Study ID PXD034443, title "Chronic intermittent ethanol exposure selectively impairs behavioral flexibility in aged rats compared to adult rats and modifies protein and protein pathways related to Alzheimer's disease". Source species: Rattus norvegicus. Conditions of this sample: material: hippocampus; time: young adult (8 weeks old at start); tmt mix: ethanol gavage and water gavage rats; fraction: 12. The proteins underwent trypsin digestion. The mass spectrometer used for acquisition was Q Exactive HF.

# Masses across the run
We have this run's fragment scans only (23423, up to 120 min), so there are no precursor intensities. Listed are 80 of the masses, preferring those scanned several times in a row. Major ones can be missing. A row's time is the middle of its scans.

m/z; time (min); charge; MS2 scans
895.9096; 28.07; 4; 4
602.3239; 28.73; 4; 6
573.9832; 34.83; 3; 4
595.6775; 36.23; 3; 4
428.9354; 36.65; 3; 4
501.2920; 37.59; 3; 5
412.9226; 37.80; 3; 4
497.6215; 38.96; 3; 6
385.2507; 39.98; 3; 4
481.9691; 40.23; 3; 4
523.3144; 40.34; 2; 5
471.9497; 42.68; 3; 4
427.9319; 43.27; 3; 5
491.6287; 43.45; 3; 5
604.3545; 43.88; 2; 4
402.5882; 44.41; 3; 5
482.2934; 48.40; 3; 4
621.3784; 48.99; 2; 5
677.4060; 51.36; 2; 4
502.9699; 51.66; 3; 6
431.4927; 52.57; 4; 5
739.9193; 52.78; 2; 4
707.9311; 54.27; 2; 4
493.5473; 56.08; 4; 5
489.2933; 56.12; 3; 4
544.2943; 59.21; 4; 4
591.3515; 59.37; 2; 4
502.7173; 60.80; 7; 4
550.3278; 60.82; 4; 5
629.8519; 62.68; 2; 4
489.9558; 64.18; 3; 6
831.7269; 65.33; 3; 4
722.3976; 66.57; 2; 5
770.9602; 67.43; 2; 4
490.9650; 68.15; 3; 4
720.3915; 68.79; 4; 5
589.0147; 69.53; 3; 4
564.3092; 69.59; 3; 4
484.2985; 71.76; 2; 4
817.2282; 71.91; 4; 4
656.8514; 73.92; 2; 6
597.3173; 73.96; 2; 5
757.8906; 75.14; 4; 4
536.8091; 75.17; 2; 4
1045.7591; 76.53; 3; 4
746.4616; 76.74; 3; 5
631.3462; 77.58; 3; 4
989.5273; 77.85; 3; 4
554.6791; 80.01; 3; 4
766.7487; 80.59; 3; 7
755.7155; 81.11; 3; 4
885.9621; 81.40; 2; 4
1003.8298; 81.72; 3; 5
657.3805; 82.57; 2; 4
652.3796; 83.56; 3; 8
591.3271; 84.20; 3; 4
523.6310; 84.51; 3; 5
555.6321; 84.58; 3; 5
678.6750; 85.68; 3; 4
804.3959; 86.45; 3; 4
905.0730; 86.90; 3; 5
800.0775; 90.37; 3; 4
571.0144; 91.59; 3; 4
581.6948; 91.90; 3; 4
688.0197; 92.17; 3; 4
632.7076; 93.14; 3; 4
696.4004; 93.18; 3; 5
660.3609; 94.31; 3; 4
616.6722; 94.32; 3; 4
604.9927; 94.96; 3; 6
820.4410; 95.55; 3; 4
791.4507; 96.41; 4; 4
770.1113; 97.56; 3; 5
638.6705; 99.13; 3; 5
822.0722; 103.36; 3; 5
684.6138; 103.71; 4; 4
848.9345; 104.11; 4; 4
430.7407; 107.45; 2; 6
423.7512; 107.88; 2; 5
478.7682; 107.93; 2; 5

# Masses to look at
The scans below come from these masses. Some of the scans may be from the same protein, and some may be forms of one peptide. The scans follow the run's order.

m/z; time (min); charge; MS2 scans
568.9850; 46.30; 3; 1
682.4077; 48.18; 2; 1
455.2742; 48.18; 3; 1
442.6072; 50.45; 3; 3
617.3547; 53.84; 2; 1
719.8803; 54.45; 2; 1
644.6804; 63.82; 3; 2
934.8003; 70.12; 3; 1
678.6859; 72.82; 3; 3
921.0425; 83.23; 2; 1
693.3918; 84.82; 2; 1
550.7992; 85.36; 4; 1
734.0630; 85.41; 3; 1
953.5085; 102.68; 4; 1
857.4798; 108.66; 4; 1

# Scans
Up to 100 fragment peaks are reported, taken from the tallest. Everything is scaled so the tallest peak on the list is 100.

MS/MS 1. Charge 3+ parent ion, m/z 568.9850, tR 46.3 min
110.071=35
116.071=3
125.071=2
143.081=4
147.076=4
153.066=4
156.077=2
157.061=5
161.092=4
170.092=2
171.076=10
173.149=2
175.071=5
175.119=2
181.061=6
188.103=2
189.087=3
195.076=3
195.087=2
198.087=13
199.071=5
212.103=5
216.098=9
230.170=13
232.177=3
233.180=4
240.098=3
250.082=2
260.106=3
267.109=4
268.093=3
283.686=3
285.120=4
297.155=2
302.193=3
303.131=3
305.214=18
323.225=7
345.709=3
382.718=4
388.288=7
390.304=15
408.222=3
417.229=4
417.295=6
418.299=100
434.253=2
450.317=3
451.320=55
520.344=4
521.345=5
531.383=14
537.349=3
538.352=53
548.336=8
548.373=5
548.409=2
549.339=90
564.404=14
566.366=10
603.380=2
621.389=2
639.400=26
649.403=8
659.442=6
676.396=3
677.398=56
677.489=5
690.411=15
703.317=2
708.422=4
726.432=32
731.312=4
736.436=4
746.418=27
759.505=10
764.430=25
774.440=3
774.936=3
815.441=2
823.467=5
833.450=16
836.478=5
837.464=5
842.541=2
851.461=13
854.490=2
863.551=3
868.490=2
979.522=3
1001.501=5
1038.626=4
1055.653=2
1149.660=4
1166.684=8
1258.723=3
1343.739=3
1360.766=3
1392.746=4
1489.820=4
Likeliest peptide: [TMTpro]-LMQSSQSTSK[TMTpro], 99%
Explained peaks:
418.299	b1
549.339	b2
677.398	b3
451.320	y1
538.352	y2
726.432	y4
746.418	b4-H2O
639.400	y3
764.430	b4
305.214	cleaved tag
833.450	b5-H2O
390.304	a1
851.461	b5
198.087	internal-QS-H2O
171.076	internal-ST-H2O
216.098	internal-QS
649.403	a3
837.464	y5-NH3
157.061	internal-SS-H2O
823.467	a5
836.478	y5-H2O
521.345	a2
175.071	internal-SS
285.120	internal-QSS-H2O
161.092	internal-ST-CO
736.436	a4
708.422	y4-H2O
147.076	internal-SS-CO
520.344	y2-H2O
189.087	internal-ST
303.131	internal-QSS
979.522	b6
260.106	internal-MQ
188.103	internal-QS-CO
854.490	y5
621.389	y3-H2O

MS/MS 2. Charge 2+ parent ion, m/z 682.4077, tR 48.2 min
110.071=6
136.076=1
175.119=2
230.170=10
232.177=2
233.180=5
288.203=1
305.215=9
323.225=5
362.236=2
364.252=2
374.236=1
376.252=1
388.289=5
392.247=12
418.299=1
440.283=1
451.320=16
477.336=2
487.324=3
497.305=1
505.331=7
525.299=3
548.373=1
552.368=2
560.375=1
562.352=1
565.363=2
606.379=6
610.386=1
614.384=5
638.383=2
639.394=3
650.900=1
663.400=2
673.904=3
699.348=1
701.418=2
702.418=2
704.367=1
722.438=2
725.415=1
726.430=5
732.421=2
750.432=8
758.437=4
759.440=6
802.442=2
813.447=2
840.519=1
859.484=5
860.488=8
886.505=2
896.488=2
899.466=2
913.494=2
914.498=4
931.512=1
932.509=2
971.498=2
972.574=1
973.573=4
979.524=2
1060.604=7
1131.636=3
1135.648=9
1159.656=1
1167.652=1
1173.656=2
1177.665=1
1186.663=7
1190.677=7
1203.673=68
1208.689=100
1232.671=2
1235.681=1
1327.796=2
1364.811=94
Likeliest peptide: [TMTpro]-SITGSYK[TMTpro], 99%
Explained peaks:
451.320	y1
392.247	b1
305.215	cleaved tag
750.432	b5
505.331	b2
606.379	b3
614.384	y2
859.484	y5
758.437	y4
487.324	b2-H2O
477.336	a2
701.418	y3
913.494	b6
722.438	a5
663.400	b4
732.421	b5-H2O
364.252	a1
972.574	y6
136.076	imm Y

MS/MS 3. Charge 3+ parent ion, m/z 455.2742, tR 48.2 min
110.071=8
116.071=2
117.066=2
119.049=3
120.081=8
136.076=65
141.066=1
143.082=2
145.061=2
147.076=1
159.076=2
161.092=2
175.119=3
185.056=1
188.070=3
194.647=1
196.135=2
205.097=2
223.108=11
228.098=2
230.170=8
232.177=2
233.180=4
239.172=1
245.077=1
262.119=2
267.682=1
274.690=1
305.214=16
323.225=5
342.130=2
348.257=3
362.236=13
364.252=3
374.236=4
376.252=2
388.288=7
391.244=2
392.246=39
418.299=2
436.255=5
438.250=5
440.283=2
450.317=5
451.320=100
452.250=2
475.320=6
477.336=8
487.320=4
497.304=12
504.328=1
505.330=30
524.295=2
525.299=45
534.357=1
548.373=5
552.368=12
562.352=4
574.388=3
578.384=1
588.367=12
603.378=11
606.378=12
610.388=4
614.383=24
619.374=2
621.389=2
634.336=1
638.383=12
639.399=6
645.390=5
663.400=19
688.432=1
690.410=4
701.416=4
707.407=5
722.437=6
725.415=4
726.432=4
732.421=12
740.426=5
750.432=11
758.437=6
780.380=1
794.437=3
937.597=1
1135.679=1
Same neutral mass as scan 2, in a different charge state and at about the same time. Recurring here: that scan's b2, b3, b4, b5, y1, y2, y3 and y4.
Likeliest peptide: [TMTpro]-SITGSYK[TMTpro], 99%
Explained peaks:
451.320	y1
136.076	imm Y
392.246	b1
505.330	b2
614.383	y2
663.400	b4
305.214	cleaved tag
588.367	b3-H2O
732.421	b5-H2O
606.378	b3
750.432	b5
477.336	a2
758.437	y4
722.437	a5
645.390	b4-H2O
740.426	y4-H2O
487.320	b2-H2O
701.416	y3
364.252	a1
159.076	internal-TG
117.066	internal-GS-CO
145.061	internal-GS
578.384	a3
141.066	internal-TG-H2O

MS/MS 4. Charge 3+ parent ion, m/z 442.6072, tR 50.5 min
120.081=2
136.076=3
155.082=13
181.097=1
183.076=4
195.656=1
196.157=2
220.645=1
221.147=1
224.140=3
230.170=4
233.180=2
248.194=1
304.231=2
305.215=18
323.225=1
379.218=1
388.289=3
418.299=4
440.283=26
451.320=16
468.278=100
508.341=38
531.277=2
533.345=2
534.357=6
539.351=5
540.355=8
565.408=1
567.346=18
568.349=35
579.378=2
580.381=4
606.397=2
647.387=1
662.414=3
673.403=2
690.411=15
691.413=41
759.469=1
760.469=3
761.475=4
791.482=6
Likeliest peptide: unidentified

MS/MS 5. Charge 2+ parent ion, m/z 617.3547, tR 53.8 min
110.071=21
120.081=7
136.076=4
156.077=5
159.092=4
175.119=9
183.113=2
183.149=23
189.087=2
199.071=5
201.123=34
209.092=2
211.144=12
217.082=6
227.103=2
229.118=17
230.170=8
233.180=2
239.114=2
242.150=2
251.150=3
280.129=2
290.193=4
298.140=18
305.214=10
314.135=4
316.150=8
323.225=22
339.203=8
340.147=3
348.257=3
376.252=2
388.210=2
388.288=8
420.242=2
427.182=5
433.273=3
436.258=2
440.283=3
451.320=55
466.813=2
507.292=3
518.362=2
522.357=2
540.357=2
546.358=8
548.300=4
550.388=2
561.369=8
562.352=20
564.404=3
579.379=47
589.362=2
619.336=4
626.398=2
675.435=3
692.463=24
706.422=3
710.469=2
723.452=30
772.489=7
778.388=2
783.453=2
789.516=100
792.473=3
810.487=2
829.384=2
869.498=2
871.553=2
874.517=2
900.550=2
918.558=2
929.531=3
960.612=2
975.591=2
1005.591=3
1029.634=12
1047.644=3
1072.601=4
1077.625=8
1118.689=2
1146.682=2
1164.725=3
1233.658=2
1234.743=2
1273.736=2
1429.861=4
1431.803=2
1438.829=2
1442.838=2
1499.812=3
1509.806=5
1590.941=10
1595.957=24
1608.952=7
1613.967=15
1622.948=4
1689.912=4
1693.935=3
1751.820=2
Likeliest peptide: DLSEPLQK[TMTpro], 99%
Explained peaks:
789.516	y4
451.320	y1
579.379	y2
201.123	a2
692.463	y3
183.149	internal-PL-CO
562.352	y2-NH3
298.140	b3-H2O
229.118	b2
211.144	internal-PL
305.214	cleaved tag
339.203	internal-PLQ
561.369	y2-H2O
316.150	b3
772.489	y4-NH3
217.082	internal-SE
199.071	internal-SE-H2O
427.182	b4-H2O
314.135	internal-SEP
675.435	y3-NH3
1005.591	y6
242.150	internal-LQ
189.087	internal-SE-CO
918.558	y5
227.103	internal-EP
209.092	internal-EP-H2O
900.550	y5-H2O

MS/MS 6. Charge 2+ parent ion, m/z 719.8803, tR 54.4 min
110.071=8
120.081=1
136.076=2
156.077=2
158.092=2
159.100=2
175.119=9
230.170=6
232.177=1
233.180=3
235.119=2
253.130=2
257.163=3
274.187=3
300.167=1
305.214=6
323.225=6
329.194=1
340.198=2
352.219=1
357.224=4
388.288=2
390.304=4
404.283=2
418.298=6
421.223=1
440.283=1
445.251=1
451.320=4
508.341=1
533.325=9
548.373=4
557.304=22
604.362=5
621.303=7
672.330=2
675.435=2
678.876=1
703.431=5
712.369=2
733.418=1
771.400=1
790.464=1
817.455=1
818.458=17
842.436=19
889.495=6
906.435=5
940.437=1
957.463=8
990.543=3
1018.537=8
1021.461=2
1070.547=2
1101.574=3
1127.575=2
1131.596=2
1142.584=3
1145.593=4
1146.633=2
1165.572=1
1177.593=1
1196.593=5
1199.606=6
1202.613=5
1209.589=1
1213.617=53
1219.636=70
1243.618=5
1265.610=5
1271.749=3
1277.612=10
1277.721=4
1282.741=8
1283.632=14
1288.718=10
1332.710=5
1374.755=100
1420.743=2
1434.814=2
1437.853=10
Likeliest peptide: [TMTpro]-IDAVDAEM[Oxidation]VR, 99%
Explained peaks:
557.304	y5-CH4SO
842.436	y8-CH4SO
818.458	b5
533.325	b2
175.119	y1
957.463	y9-CH4SO
1018.537	b7
621.303	y5
889.495	b6
418.298	b1
305.214	cleaved tag
703.431	b4
604.362	b3
906.435	y8
357.224	y3-CH4SO
390.304	a1
990.543	a7
1101.574	b8-CH4SO
257.163	y2-NH3
274.187	y2
1021.461	y9
675.435	a4
672.330	y6-CH4SO
158.092	y1-NH3
790.464	a5
1165.572	b8
771.400	y7-CH4SO
421.223	y3

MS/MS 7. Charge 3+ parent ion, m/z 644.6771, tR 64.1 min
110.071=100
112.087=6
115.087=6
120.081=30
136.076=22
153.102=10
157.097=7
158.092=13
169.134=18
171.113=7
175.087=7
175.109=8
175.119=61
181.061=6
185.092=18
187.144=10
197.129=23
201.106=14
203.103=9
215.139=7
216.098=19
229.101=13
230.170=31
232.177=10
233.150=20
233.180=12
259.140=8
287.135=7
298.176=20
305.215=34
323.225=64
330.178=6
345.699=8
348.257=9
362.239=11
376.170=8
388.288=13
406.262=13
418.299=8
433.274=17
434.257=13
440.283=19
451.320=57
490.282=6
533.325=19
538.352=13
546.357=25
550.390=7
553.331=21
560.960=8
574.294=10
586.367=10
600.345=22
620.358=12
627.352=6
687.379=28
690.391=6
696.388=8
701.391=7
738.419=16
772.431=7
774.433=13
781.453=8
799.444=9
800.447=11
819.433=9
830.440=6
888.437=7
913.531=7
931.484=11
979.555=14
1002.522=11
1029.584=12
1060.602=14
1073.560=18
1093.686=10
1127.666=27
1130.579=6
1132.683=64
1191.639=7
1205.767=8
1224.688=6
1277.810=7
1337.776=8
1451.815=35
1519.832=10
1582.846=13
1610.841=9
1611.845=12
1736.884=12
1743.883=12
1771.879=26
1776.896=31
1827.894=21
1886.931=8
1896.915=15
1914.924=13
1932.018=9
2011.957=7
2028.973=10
Likeliest peptide: no peptide assigned

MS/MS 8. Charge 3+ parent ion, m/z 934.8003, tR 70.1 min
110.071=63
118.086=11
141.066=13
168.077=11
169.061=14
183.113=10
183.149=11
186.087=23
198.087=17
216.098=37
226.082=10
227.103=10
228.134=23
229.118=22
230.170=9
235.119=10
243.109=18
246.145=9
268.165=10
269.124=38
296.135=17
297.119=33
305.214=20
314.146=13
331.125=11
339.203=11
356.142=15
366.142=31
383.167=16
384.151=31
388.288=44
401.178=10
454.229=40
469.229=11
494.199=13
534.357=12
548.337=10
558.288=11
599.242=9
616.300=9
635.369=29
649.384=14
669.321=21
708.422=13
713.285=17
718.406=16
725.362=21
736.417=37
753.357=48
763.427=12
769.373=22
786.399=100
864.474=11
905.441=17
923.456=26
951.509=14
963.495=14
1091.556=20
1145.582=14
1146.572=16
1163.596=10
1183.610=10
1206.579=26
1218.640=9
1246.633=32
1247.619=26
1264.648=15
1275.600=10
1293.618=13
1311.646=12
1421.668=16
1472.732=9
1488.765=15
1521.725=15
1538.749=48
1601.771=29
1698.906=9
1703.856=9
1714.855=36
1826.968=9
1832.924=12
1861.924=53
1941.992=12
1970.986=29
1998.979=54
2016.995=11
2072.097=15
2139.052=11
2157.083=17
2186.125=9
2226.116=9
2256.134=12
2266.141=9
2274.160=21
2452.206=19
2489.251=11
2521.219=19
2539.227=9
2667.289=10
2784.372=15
Likeliest peptide: QGGASQSDK[TMTpro]TPEELFHPLGADSQV, 99%
Explained peaks:
786.399	y8
110.071	imm H
1998.979	b16-H2O
1861.924	b15-H2O
753.357	internal-PEELFH
1538.749	y14
454.229	internal-PLGAD
736.417	internal-SDK[TMTpro]T
216.098	internal-SQ
1714.855	b14-H2O
297.119	b4-NH3
1246.633	b10-H2O
384.151	b5-NH3
1601.771	b13-H2O
635.369	internal-SDK[TMTpro]
1247.619	b10-NH3
923.456	y9
228.134	y2-H2O
186.087	b2
229.118	y2-NH3
769.373	y8-NH3
2274.160	y18
305.214	cleaved tag
2452.206	b21-H2O
243.109	b3
198.087	internal-SQ-H2O
713.285	b8-H2O
905.441	y9-H2O
296.135	b4-H2O
1146.572	b9-NH3
383.167	b5-H2O
2072.097	y16
1521.725	y14-NH3
1264.648	b10
356.142	internal-PEE
1145.582	b9-H2O
649.384	internal-DK[TMTpro]T
169.061	b2-NH3
314.146	b4
2256.134	y18-H2O
534.357	internal-K[TMTpro]T
763.427	internal-QSDK[TMTpro]
2016.995	b16
469.229	internal-PEEL
118.086	y1
339.203	internal-PLGA
2489.251	y20
331.125	internal-QSD
168.077	b2-H2O
548.337	internal-DK[TMTpro]
401.178	b5
226.082	b3-NH3
1163.596	b9
2667.289	b23-H2O
227.103	internal-PE
268.165	internal-PLG
1183.610	y11
235.119	internal-HP
2539.227	b22-H2O
1472.732	b12-H2O
246.145	y2
2266.141	b19-H2O
599.242	b7-NH3
616.300	internal-PEELF

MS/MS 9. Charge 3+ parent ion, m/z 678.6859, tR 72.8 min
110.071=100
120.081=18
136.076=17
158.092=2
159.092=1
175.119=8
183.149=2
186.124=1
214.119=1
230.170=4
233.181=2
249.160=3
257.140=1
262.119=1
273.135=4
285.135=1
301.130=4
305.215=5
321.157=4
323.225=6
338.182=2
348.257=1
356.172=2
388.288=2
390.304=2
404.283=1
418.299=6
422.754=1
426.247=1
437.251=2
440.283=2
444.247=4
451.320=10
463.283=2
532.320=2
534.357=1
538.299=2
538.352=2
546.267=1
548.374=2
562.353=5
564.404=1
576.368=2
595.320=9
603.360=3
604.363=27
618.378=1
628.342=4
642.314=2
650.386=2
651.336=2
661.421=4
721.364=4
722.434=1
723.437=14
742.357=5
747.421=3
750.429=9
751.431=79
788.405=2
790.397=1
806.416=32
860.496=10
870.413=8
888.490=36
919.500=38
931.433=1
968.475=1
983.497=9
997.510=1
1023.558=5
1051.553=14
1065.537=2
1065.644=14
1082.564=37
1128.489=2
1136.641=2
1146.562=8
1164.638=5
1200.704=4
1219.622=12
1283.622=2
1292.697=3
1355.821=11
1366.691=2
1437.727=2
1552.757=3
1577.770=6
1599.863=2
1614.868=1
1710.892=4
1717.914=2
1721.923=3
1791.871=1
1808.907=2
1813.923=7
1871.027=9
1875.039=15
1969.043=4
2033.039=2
Likeliest peptide: [TMTpro]-IDAFHYIQM[Oxidation]GTVYR, 99%
Explained peaks:
110.071	imm H
751.431	b4
919.500	y8-CH4SO
1082.564	y9-CH4SO
888.490	b5
806.416	y7-CH4SO
604.363	b3
120.081	imm F
136.076	imm Y
1051.553	b6
723.437	a4
1219.622	y10-CH4SO
860.496	a5
595.320	y5
983.497	y8
175.119	y1
870.413	y7
1146.562	y9
418.299	b1
1164.638	b7
1023.558	a6
305.215	cleaved tag
742.357	y6
273.135	internal-HY-CO
321.157	y2-NH3
301.130	internal-HY
1292.697	b8
1552.757	y13-CH4SO
1366.691	y11-CH4SO
1136.641	a7
437.251	y3
390.304	a1
338.182	y2
158.092	y1-NH3
1437.727	y12-CH4SO
576.368	a3
1283.622	y10
642.314	y10(2+)
356.172	internal-AFH
538.299	y4
790.397	b11-H2O(2+)
257.140	internal-FH-CO
285.135	internal-FH

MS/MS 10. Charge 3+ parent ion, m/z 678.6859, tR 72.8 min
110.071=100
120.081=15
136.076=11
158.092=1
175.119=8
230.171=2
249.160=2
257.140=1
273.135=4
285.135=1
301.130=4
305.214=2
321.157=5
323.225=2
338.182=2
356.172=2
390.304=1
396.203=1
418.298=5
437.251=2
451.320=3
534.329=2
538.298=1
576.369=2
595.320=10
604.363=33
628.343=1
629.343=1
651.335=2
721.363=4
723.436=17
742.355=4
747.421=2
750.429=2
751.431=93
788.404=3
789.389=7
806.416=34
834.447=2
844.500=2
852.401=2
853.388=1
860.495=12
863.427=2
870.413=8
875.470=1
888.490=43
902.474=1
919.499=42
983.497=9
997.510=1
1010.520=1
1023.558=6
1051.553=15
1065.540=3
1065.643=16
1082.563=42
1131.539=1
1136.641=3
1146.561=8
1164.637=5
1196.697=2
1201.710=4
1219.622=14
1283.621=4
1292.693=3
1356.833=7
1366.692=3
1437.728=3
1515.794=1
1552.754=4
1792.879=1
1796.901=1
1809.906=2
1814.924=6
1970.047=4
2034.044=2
The same precursor as scan 9 and at about the same time. Recurring here: scan 9's y3, y4, y5, y6, y7, y8, y9 and y10.
Likeliest peptide: [TMTpro]-IDAFHYIQM[Oxidation]GTVYR, 99%
Explained peaks:
110.071	imm H
751.431	b4
888.490	b5
919.499	y8-CH4SO
1082.563	y9-CH4SO
806.416	y7-CH4SO
604.363	b3
723.436	a4
1051.553	b6
120.081	imm F
1219.622	y10-CH4SO
860.495	a5
136.076	imm Y
595.320	y5
983.497	y8
870.413	y7
175.119	y1
1146.561	y9
1023.558	a6
1164.637	b7
418.298	b1
321.157	y2-NH3
1552.754	y13-CH4SO
742.355	y6
1283.621	y10
301.130	internal-HY
273.135	internal-HY-CO
1292.693	b8
1437.728	y12-CH4SO
1366.692	y11-CH4SO
1136.641	a7
305.214	cleaved tag
338.182	y2
576.369	a3
437.251	y3
356.172	internal-AFH
852.401	y7-H2O
2034.044	precursor
538.298	y4
158.092	y1-NH3
390.304	a1
853.388	y7-NH3
257.140	internal-FH-CO
285.135	internal-FH

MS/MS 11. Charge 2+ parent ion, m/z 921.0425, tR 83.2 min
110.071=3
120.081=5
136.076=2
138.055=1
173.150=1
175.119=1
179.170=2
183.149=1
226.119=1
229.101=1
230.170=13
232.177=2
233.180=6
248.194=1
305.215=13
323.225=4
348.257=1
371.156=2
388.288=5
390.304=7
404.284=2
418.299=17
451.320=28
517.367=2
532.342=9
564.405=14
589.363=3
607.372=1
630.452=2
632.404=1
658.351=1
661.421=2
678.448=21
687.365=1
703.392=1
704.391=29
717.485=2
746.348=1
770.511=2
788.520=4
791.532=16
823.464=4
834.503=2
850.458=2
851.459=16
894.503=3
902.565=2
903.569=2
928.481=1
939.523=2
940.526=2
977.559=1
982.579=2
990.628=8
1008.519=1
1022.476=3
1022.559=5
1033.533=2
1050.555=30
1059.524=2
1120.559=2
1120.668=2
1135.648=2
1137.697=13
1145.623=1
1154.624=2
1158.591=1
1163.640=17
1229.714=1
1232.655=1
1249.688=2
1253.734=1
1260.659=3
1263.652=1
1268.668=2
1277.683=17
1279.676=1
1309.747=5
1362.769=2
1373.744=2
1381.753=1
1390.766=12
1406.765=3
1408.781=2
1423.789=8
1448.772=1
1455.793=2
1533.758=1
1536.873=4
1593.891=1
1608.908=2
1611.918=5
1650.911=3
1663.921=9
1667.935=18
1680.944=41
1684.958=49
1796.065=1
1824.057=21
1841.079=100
Likeliest peptide: [TMTpro]-LNGDFAQLNLK[TMTpro], 99%
Explained peaks:
1841.079	precursor
1050.555	b7
704.391	b4
451.320	y1
678.448	y3
418.299	b1
1163.640	b8
1277.683	b9
791.532	y4
851.459	b5
564.405	y2
1137.697	y7
305.215	cleaved tag
1390.766	b10
532.342	b2
1423.789	y10
990.628	y6
390.304	a1
1022.559	a7
1309.747	y9
120.081	imm F
823.464	a5
1260.659	b9-NH3
589.363	b3
1406.765	y10-NH3
1373.744	b10-NH3
1135.648	a8
1120.668	y7-NH3
1033.533	b7-NH3
1249.688	a9
903.569	y5-NH3+i
902.565	y5-NH3
661.421	y3-NH3
1362.769	a10
687.365	b4-NH3
1145.623	b8-H2O
703.392	y10-H2O(2+)

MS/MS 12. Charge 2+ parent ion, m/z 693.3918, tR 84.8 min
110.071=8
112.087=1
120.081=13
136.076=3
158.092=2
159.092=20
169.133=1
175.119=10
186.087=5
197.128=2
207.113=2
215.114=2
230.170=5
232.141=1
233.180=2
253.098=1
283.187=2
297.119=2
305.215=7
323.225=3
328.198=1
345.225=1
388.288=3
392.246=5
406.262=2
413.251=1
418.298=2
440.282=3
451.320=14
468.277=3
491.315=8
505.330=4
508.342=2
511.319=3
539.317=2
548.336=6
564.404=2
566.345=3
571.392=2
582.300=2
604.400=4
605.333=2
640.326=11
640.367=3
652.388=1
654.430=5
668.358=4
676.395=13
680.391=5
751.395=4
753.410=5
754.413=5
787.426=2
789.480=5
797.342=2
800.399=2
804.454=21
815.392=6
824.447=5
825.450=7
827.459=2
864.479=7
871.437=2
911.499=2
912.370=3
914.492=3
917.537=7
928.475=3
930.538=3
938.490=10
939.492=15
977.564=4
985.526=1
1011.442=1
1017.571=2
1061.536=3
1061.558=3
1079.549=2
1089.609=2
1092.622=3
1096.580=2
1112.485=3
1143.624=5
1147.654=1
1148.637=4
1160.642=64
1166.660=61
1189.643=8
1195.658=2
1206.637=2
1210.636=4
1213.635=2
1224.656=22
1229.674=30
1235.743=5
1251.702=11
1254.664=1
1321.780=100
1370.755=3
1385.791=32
Likeliest peptide: [TMTpro]-SFEM[Oxidation]LILGR, 90%
Explained peaks:
120.081	imm F
175.119	y1
864.479	b5-CH4SO
305.215	cleaved tag
815.392	b4
654.430	y6-CH4SO
392.246	b1
751.395	b4-CH4SO
668.358	b3
977.564	b6-CH4SO
640.367	a3
511.319	a2
928.475	b5
930.538	y8-CH4SO
158.092	y1-NH3
571.392	y5
539.317	b2
215.114	y2-NH3
345.225	y3
328.198	y3-NH3
232.141	y2
112.087	imm R-NH3

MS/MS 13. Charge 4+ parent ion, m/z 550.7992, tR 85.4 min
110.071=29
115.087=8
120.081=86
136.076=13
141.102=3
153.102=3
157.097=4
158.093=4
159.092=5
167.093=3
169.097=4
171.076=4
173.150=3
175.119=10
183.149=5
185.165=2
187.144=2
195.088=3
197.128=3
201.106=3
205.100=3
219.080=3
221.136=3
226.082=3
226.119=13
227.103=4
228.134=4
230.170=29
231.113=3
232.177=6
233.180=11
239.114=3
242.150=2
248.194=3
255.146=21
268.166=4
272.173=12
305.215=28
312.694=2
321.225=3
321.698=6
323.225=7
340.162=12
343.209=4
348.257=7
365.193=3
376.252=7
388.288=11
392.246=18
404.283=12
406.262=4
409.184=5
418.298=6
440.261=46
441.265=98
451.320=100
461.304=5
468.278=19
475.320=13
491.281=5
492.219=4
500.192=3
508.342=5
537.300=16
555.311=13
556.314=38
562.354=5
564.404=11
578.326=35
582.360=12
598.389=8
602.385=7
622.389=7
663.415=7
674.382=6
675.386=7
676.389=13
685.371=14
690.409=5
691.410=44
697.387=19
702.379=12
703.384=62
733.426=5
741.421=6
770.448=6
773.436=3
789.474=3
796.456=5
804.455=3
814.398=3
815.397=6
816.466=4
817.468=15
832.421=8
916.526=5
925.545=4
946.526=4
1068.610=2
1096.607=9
Likeliest peptide: [TMTpro]-SWLPQNC[Carbamidomethyl]TLVDMK[TMTpro], 99%
Explained peaks:
451.320	y1
691.410	b3
578.326	b2
305.215	cleaved tag
697.387	y3
392.246	b1
582.360	y2
340.162	internal-PQN
663.415	a3
770.448	b4-H2O
159.092	imm W
916.526	b5
796.456	y4
500.192	internal-PQNC[Carbamidomethyl]

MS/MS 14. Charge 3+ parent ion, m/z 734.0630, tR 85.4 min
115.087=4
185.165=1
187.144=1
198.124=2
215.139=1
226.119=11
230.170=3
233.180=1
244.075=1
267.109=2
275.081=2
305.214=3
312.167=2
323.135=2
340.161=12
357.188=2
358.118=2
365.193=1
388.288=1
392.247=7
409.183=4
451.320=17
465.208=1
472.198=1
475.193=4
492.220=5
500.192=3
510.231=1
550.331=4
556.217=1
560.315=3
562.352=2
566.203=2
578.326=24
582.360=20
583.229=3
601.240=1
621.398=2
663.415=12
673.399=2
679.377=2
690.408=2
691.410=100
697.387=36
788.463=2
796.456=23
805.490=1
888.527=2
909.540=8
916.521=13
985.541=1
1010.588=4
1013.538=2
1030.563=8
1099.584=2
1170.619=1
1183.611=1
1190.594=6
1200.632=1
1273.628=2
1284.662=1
Same neutral mass as scan 13, at another charge and at about the same time. Recurring here: that scan's b1, b2, b3, b5, y1, y2, y3 and y4.
Likeliest peptide: [TMTpro]-SWLPQNC[Carbamidomethyl]TLVDMK[TMTpro], 99%
Explained peaks:
691.410	b3
697.387	y3
578.326	b2
796.456	y4
582.360	y2
451.320	y1
916.521	b5
340.161	internal-PQN
663.415	a3
226.119	internal-PQ
1030.563	b6
909.540	y5
392.247	b1
1190.594	b7
1010.588	y6
550.331	a2
560.315	b2-H2O
305.214	cleaved tag
500.192	internal-PQNC[Carbamidomethyl]
275.081	internal-NC[Carbamidomethyl]
673.399	b3-H2O
1273.628	b8-H2O
888.527	a5
788.463	b4
679.377	y3-H2O
198.124	internal-PQ-CO
1013.538	b6-NH3
187.144	internal-TL-CO
1170.619	y7
215.139	internal-TL
601.240	internal-PQNC[Carbamidomethyl]T
1284.662	y8

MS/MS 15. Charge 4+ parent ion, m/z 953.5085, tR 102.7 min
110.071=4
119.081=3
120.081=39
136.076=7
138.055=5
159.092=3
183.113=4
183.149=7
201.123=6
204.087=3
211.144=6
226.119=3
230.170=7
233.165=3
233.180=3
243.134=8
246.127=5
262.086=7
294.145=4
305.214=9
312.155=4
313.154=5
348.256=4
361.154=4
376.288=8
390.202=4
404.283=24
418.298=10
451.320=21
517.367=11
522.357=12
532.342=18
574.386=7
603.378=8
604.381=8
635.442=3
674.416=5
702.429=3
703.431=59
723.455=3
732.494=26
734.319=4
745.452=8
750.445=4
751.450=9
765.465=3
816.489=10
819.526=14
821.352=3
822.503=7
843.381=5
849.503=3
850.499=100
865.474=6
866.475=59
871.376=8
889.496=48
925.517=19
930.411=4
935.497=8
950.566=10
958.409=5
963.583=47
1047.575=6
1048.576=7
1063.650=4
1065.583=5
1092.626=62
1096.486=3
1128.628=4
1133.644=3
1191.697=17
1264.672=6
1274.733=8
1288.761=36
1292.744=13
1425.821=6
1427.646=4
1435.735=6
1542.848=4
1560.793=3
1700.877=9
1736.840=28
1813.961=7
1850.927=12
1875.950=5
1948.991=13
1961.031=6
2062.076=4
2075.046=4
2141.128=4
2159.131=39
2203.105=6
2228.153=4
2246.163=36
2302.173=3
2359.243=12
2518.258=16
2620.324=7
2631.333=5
Likeliest peptide: [TMTpro]-LVGEFLEVTC[Carbamidomethyl]ISPTFIC[Carbamidomethyl]DHPQIMSPLAK[TMTpro], 99%
Explained peaks:
850.499	b5
1092.626	b7
703.431	b4
963.583	b6
2159.131	y16
120.081	imm F
2246.163	y17
1288.761	y9
732.494	y4
451.320	y1
1191.697	b8
819.526	y5
1292.744	b9
2359.243	y18
522.357	y2
517.367	b2
950.566	y6
418.298	b1
305.214	cleaved tag
1700.877	y12
243.134	internal-LE
1274.733	b9-H2O
1813.961	y13
574.386	b3
183.149	internal-PL-CO
2620.324	b20
262.086	internal-TC[Carbamidomethyl]
822.503	a5
201.123	internal-VT
1961.031	y14
1425.821	y10
211.144	internal-PL
2141.128	y16-H2O
110.071	imm H
734.319	internal-PTFIC[Carbamidomethyl]D
2062.076	y15
361.154	internal-VTC[Carbamidomethyl]
2228.153	y17-H2O
390.202	internal-EFL
183.113	internal-VT-H2O
1063.650	y7
635.442	y3
226.119	internal-PQ

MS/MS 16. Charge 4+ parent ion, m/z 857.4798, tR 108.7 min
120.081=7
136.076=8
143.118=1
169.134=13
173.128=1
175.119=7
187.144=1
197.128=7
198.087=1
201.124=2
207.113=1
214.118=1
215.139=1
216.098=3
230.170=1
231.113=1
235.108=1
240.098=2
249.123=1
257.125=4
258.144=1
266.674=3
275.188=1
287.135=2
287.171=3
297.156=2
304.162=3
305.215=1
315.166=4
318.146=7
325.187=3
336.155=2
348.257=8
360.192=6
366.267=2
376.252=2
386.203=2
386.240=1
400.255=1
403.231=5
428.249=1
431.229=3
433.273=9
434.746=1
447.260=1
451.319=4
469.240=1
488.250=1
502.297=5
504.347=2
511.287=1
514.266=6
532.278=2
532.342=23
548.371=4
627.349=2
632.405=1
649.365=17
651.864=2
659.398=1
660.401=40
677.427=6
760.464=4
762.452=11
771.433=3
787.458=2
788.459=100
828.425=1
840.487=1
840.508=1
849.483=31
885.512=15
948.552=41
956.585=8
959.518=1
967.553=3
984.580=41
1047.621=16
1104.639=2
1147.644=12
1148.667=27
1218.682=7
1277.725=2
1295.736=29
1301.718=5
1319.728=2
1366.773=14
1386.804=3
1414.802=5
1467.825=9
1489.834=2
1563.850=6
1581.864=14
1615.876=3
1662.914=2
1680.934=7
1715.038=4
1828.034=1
Likeliest peptide: [TMTpro]-AGVQQPVYATIGSGIVNTAFTVVSLFVVER, 99%
Explained peaks:
788.459	b5
948.552	y8
984.580	b7
660.401	b4
849.483	y7
1295.736	y11
1148.667	y10
532.342	b3
649.365	y5
1047.621	y9
885.512	b6
1581.864	y14
1366.773	y12
169.134	internal-PV-CO
1147.644	b8
762.452	y6
433.273	b2
1467.825	y13
136.076	imm Y
348.257	a1
956.585	a7
197.128	internal-PV
120.081	imm F
1218.682	b9
318.146	internal-YAT-H2O
175.119	y1
1680.934	y15
360.192	internal-PVY
1563.850	y14-H2O
502.297	y4
1301.718	b10-H2O
1414.802	b11-H2O
403.231	y3
760.464	a5
315.166	internal-VNT
257.125	internal-QQ
431.229	internal-PVYA
325.187	y5(2+)
216.098	internal-NT
304.162	y2
967.553	b7-NH3
771.433	b5-NH3
1615.876	b14-H2O
297.156	internal-VNT-H2O
376.252	b1
1319.728	b10
504.347	a3
532.278	internal-PVYAT
1277.725	y11-H2O
1662.914	y15-H2O
386.203	y3-NH3
287.135	y2-NH3
336.155	internal-YAT
1489.834	b12
201.124	internal-TV
305.215	cleaved tag
198.087	internal-NT-H2O
214.118	internal-VN
173.128	internal-TV-CO
258.144	internal-IGS
235.108	internal-YA
428.249	internal-IVNT
207.113	internal-YA-CO
488.250	internal-QPVY
1828.034	b16-H2O
187.144	internal-TI-CO
215.139	internal-TI
249.123	internal-FT
447.260	internal-FTVV
632.405	a4
231.113	internal-FT-H2O

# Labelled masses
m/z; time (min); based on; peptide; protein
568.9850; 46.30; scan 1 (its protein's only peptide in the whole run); [TMTpro]-LMQSSQSTSK[TMTpro]; Atrn (rests on one peptide)
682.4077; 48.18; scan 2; [TMTpro]-SITGSYK[TMTpro]; Kars1
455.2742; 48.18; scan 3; [TMTpro]-SITGSYK[TMTpro]; Kars1
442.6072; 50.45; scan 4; not assigned; -
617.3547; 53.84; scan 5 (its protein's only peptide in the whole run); DLSEPLQK[TMTpro]; Bcl2l13 (rests on one peptide)
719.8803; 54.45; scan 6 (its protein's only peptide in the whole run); [TMTpro]-IDAVDAEM[Oxidation]VR; Pmpcb (rests on one peptide)
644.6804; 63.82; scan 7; not assigned; -
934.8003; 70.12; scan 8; QGGASQSDK[TMTpro]TPEELFHPLGADSQV; Slc2a1
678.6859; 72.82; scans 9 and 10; [TMTpro]-IDAFHYIQM[Oxidation]GTVYR; Nt5dc3
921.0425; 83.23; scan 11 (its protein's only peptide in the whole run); [TMTpro]-LNGDFAQLNLK[TMTpro]; Cdh2 (rests on one peptide)
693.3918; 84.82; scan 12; [TMTpro]-SFEM[Oxidation]LILGR; Slc2a1
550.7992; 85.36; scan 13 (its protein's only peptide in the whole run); [TMTpro]-SWLPQNC[Carbamidomethyl]TLVDMK[TMTpro]; Paics (rests on one peptide)
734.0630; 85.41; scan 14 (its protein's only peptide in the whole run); [TMTpro]-SWLPQNC[Carbamidomethyl]TLVDMK[TMTpro]; Paics (rests on one peptide)
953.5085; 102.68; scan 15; [TMTpro]-LVGEFLEVTC[Carbamidomethyl]ISPTFIC[Carbamidomethyl]DHPQIMSPLAK[TMTpro]; Kars1
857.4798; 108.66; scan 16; [TMTpro]-AGVQQPVYATIGSGIVNTAFTVVSLFVVER; Slc2a1

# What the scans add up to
- Scans 2, 3 and 15: 2 peptides of Lysine--tRNA ligase (Kars1, Q5XIM7). These scans cover residues 393-399 and 476-503 of its 626 residues.
- Scans 8, 12 and 16: 3 peptides of Solute carrier family 2, facilitated glucose transporter member 1 (Slc2a1, P11167). These scans cover residues 118-126, 301-330 and 469-492 of its 492 residues.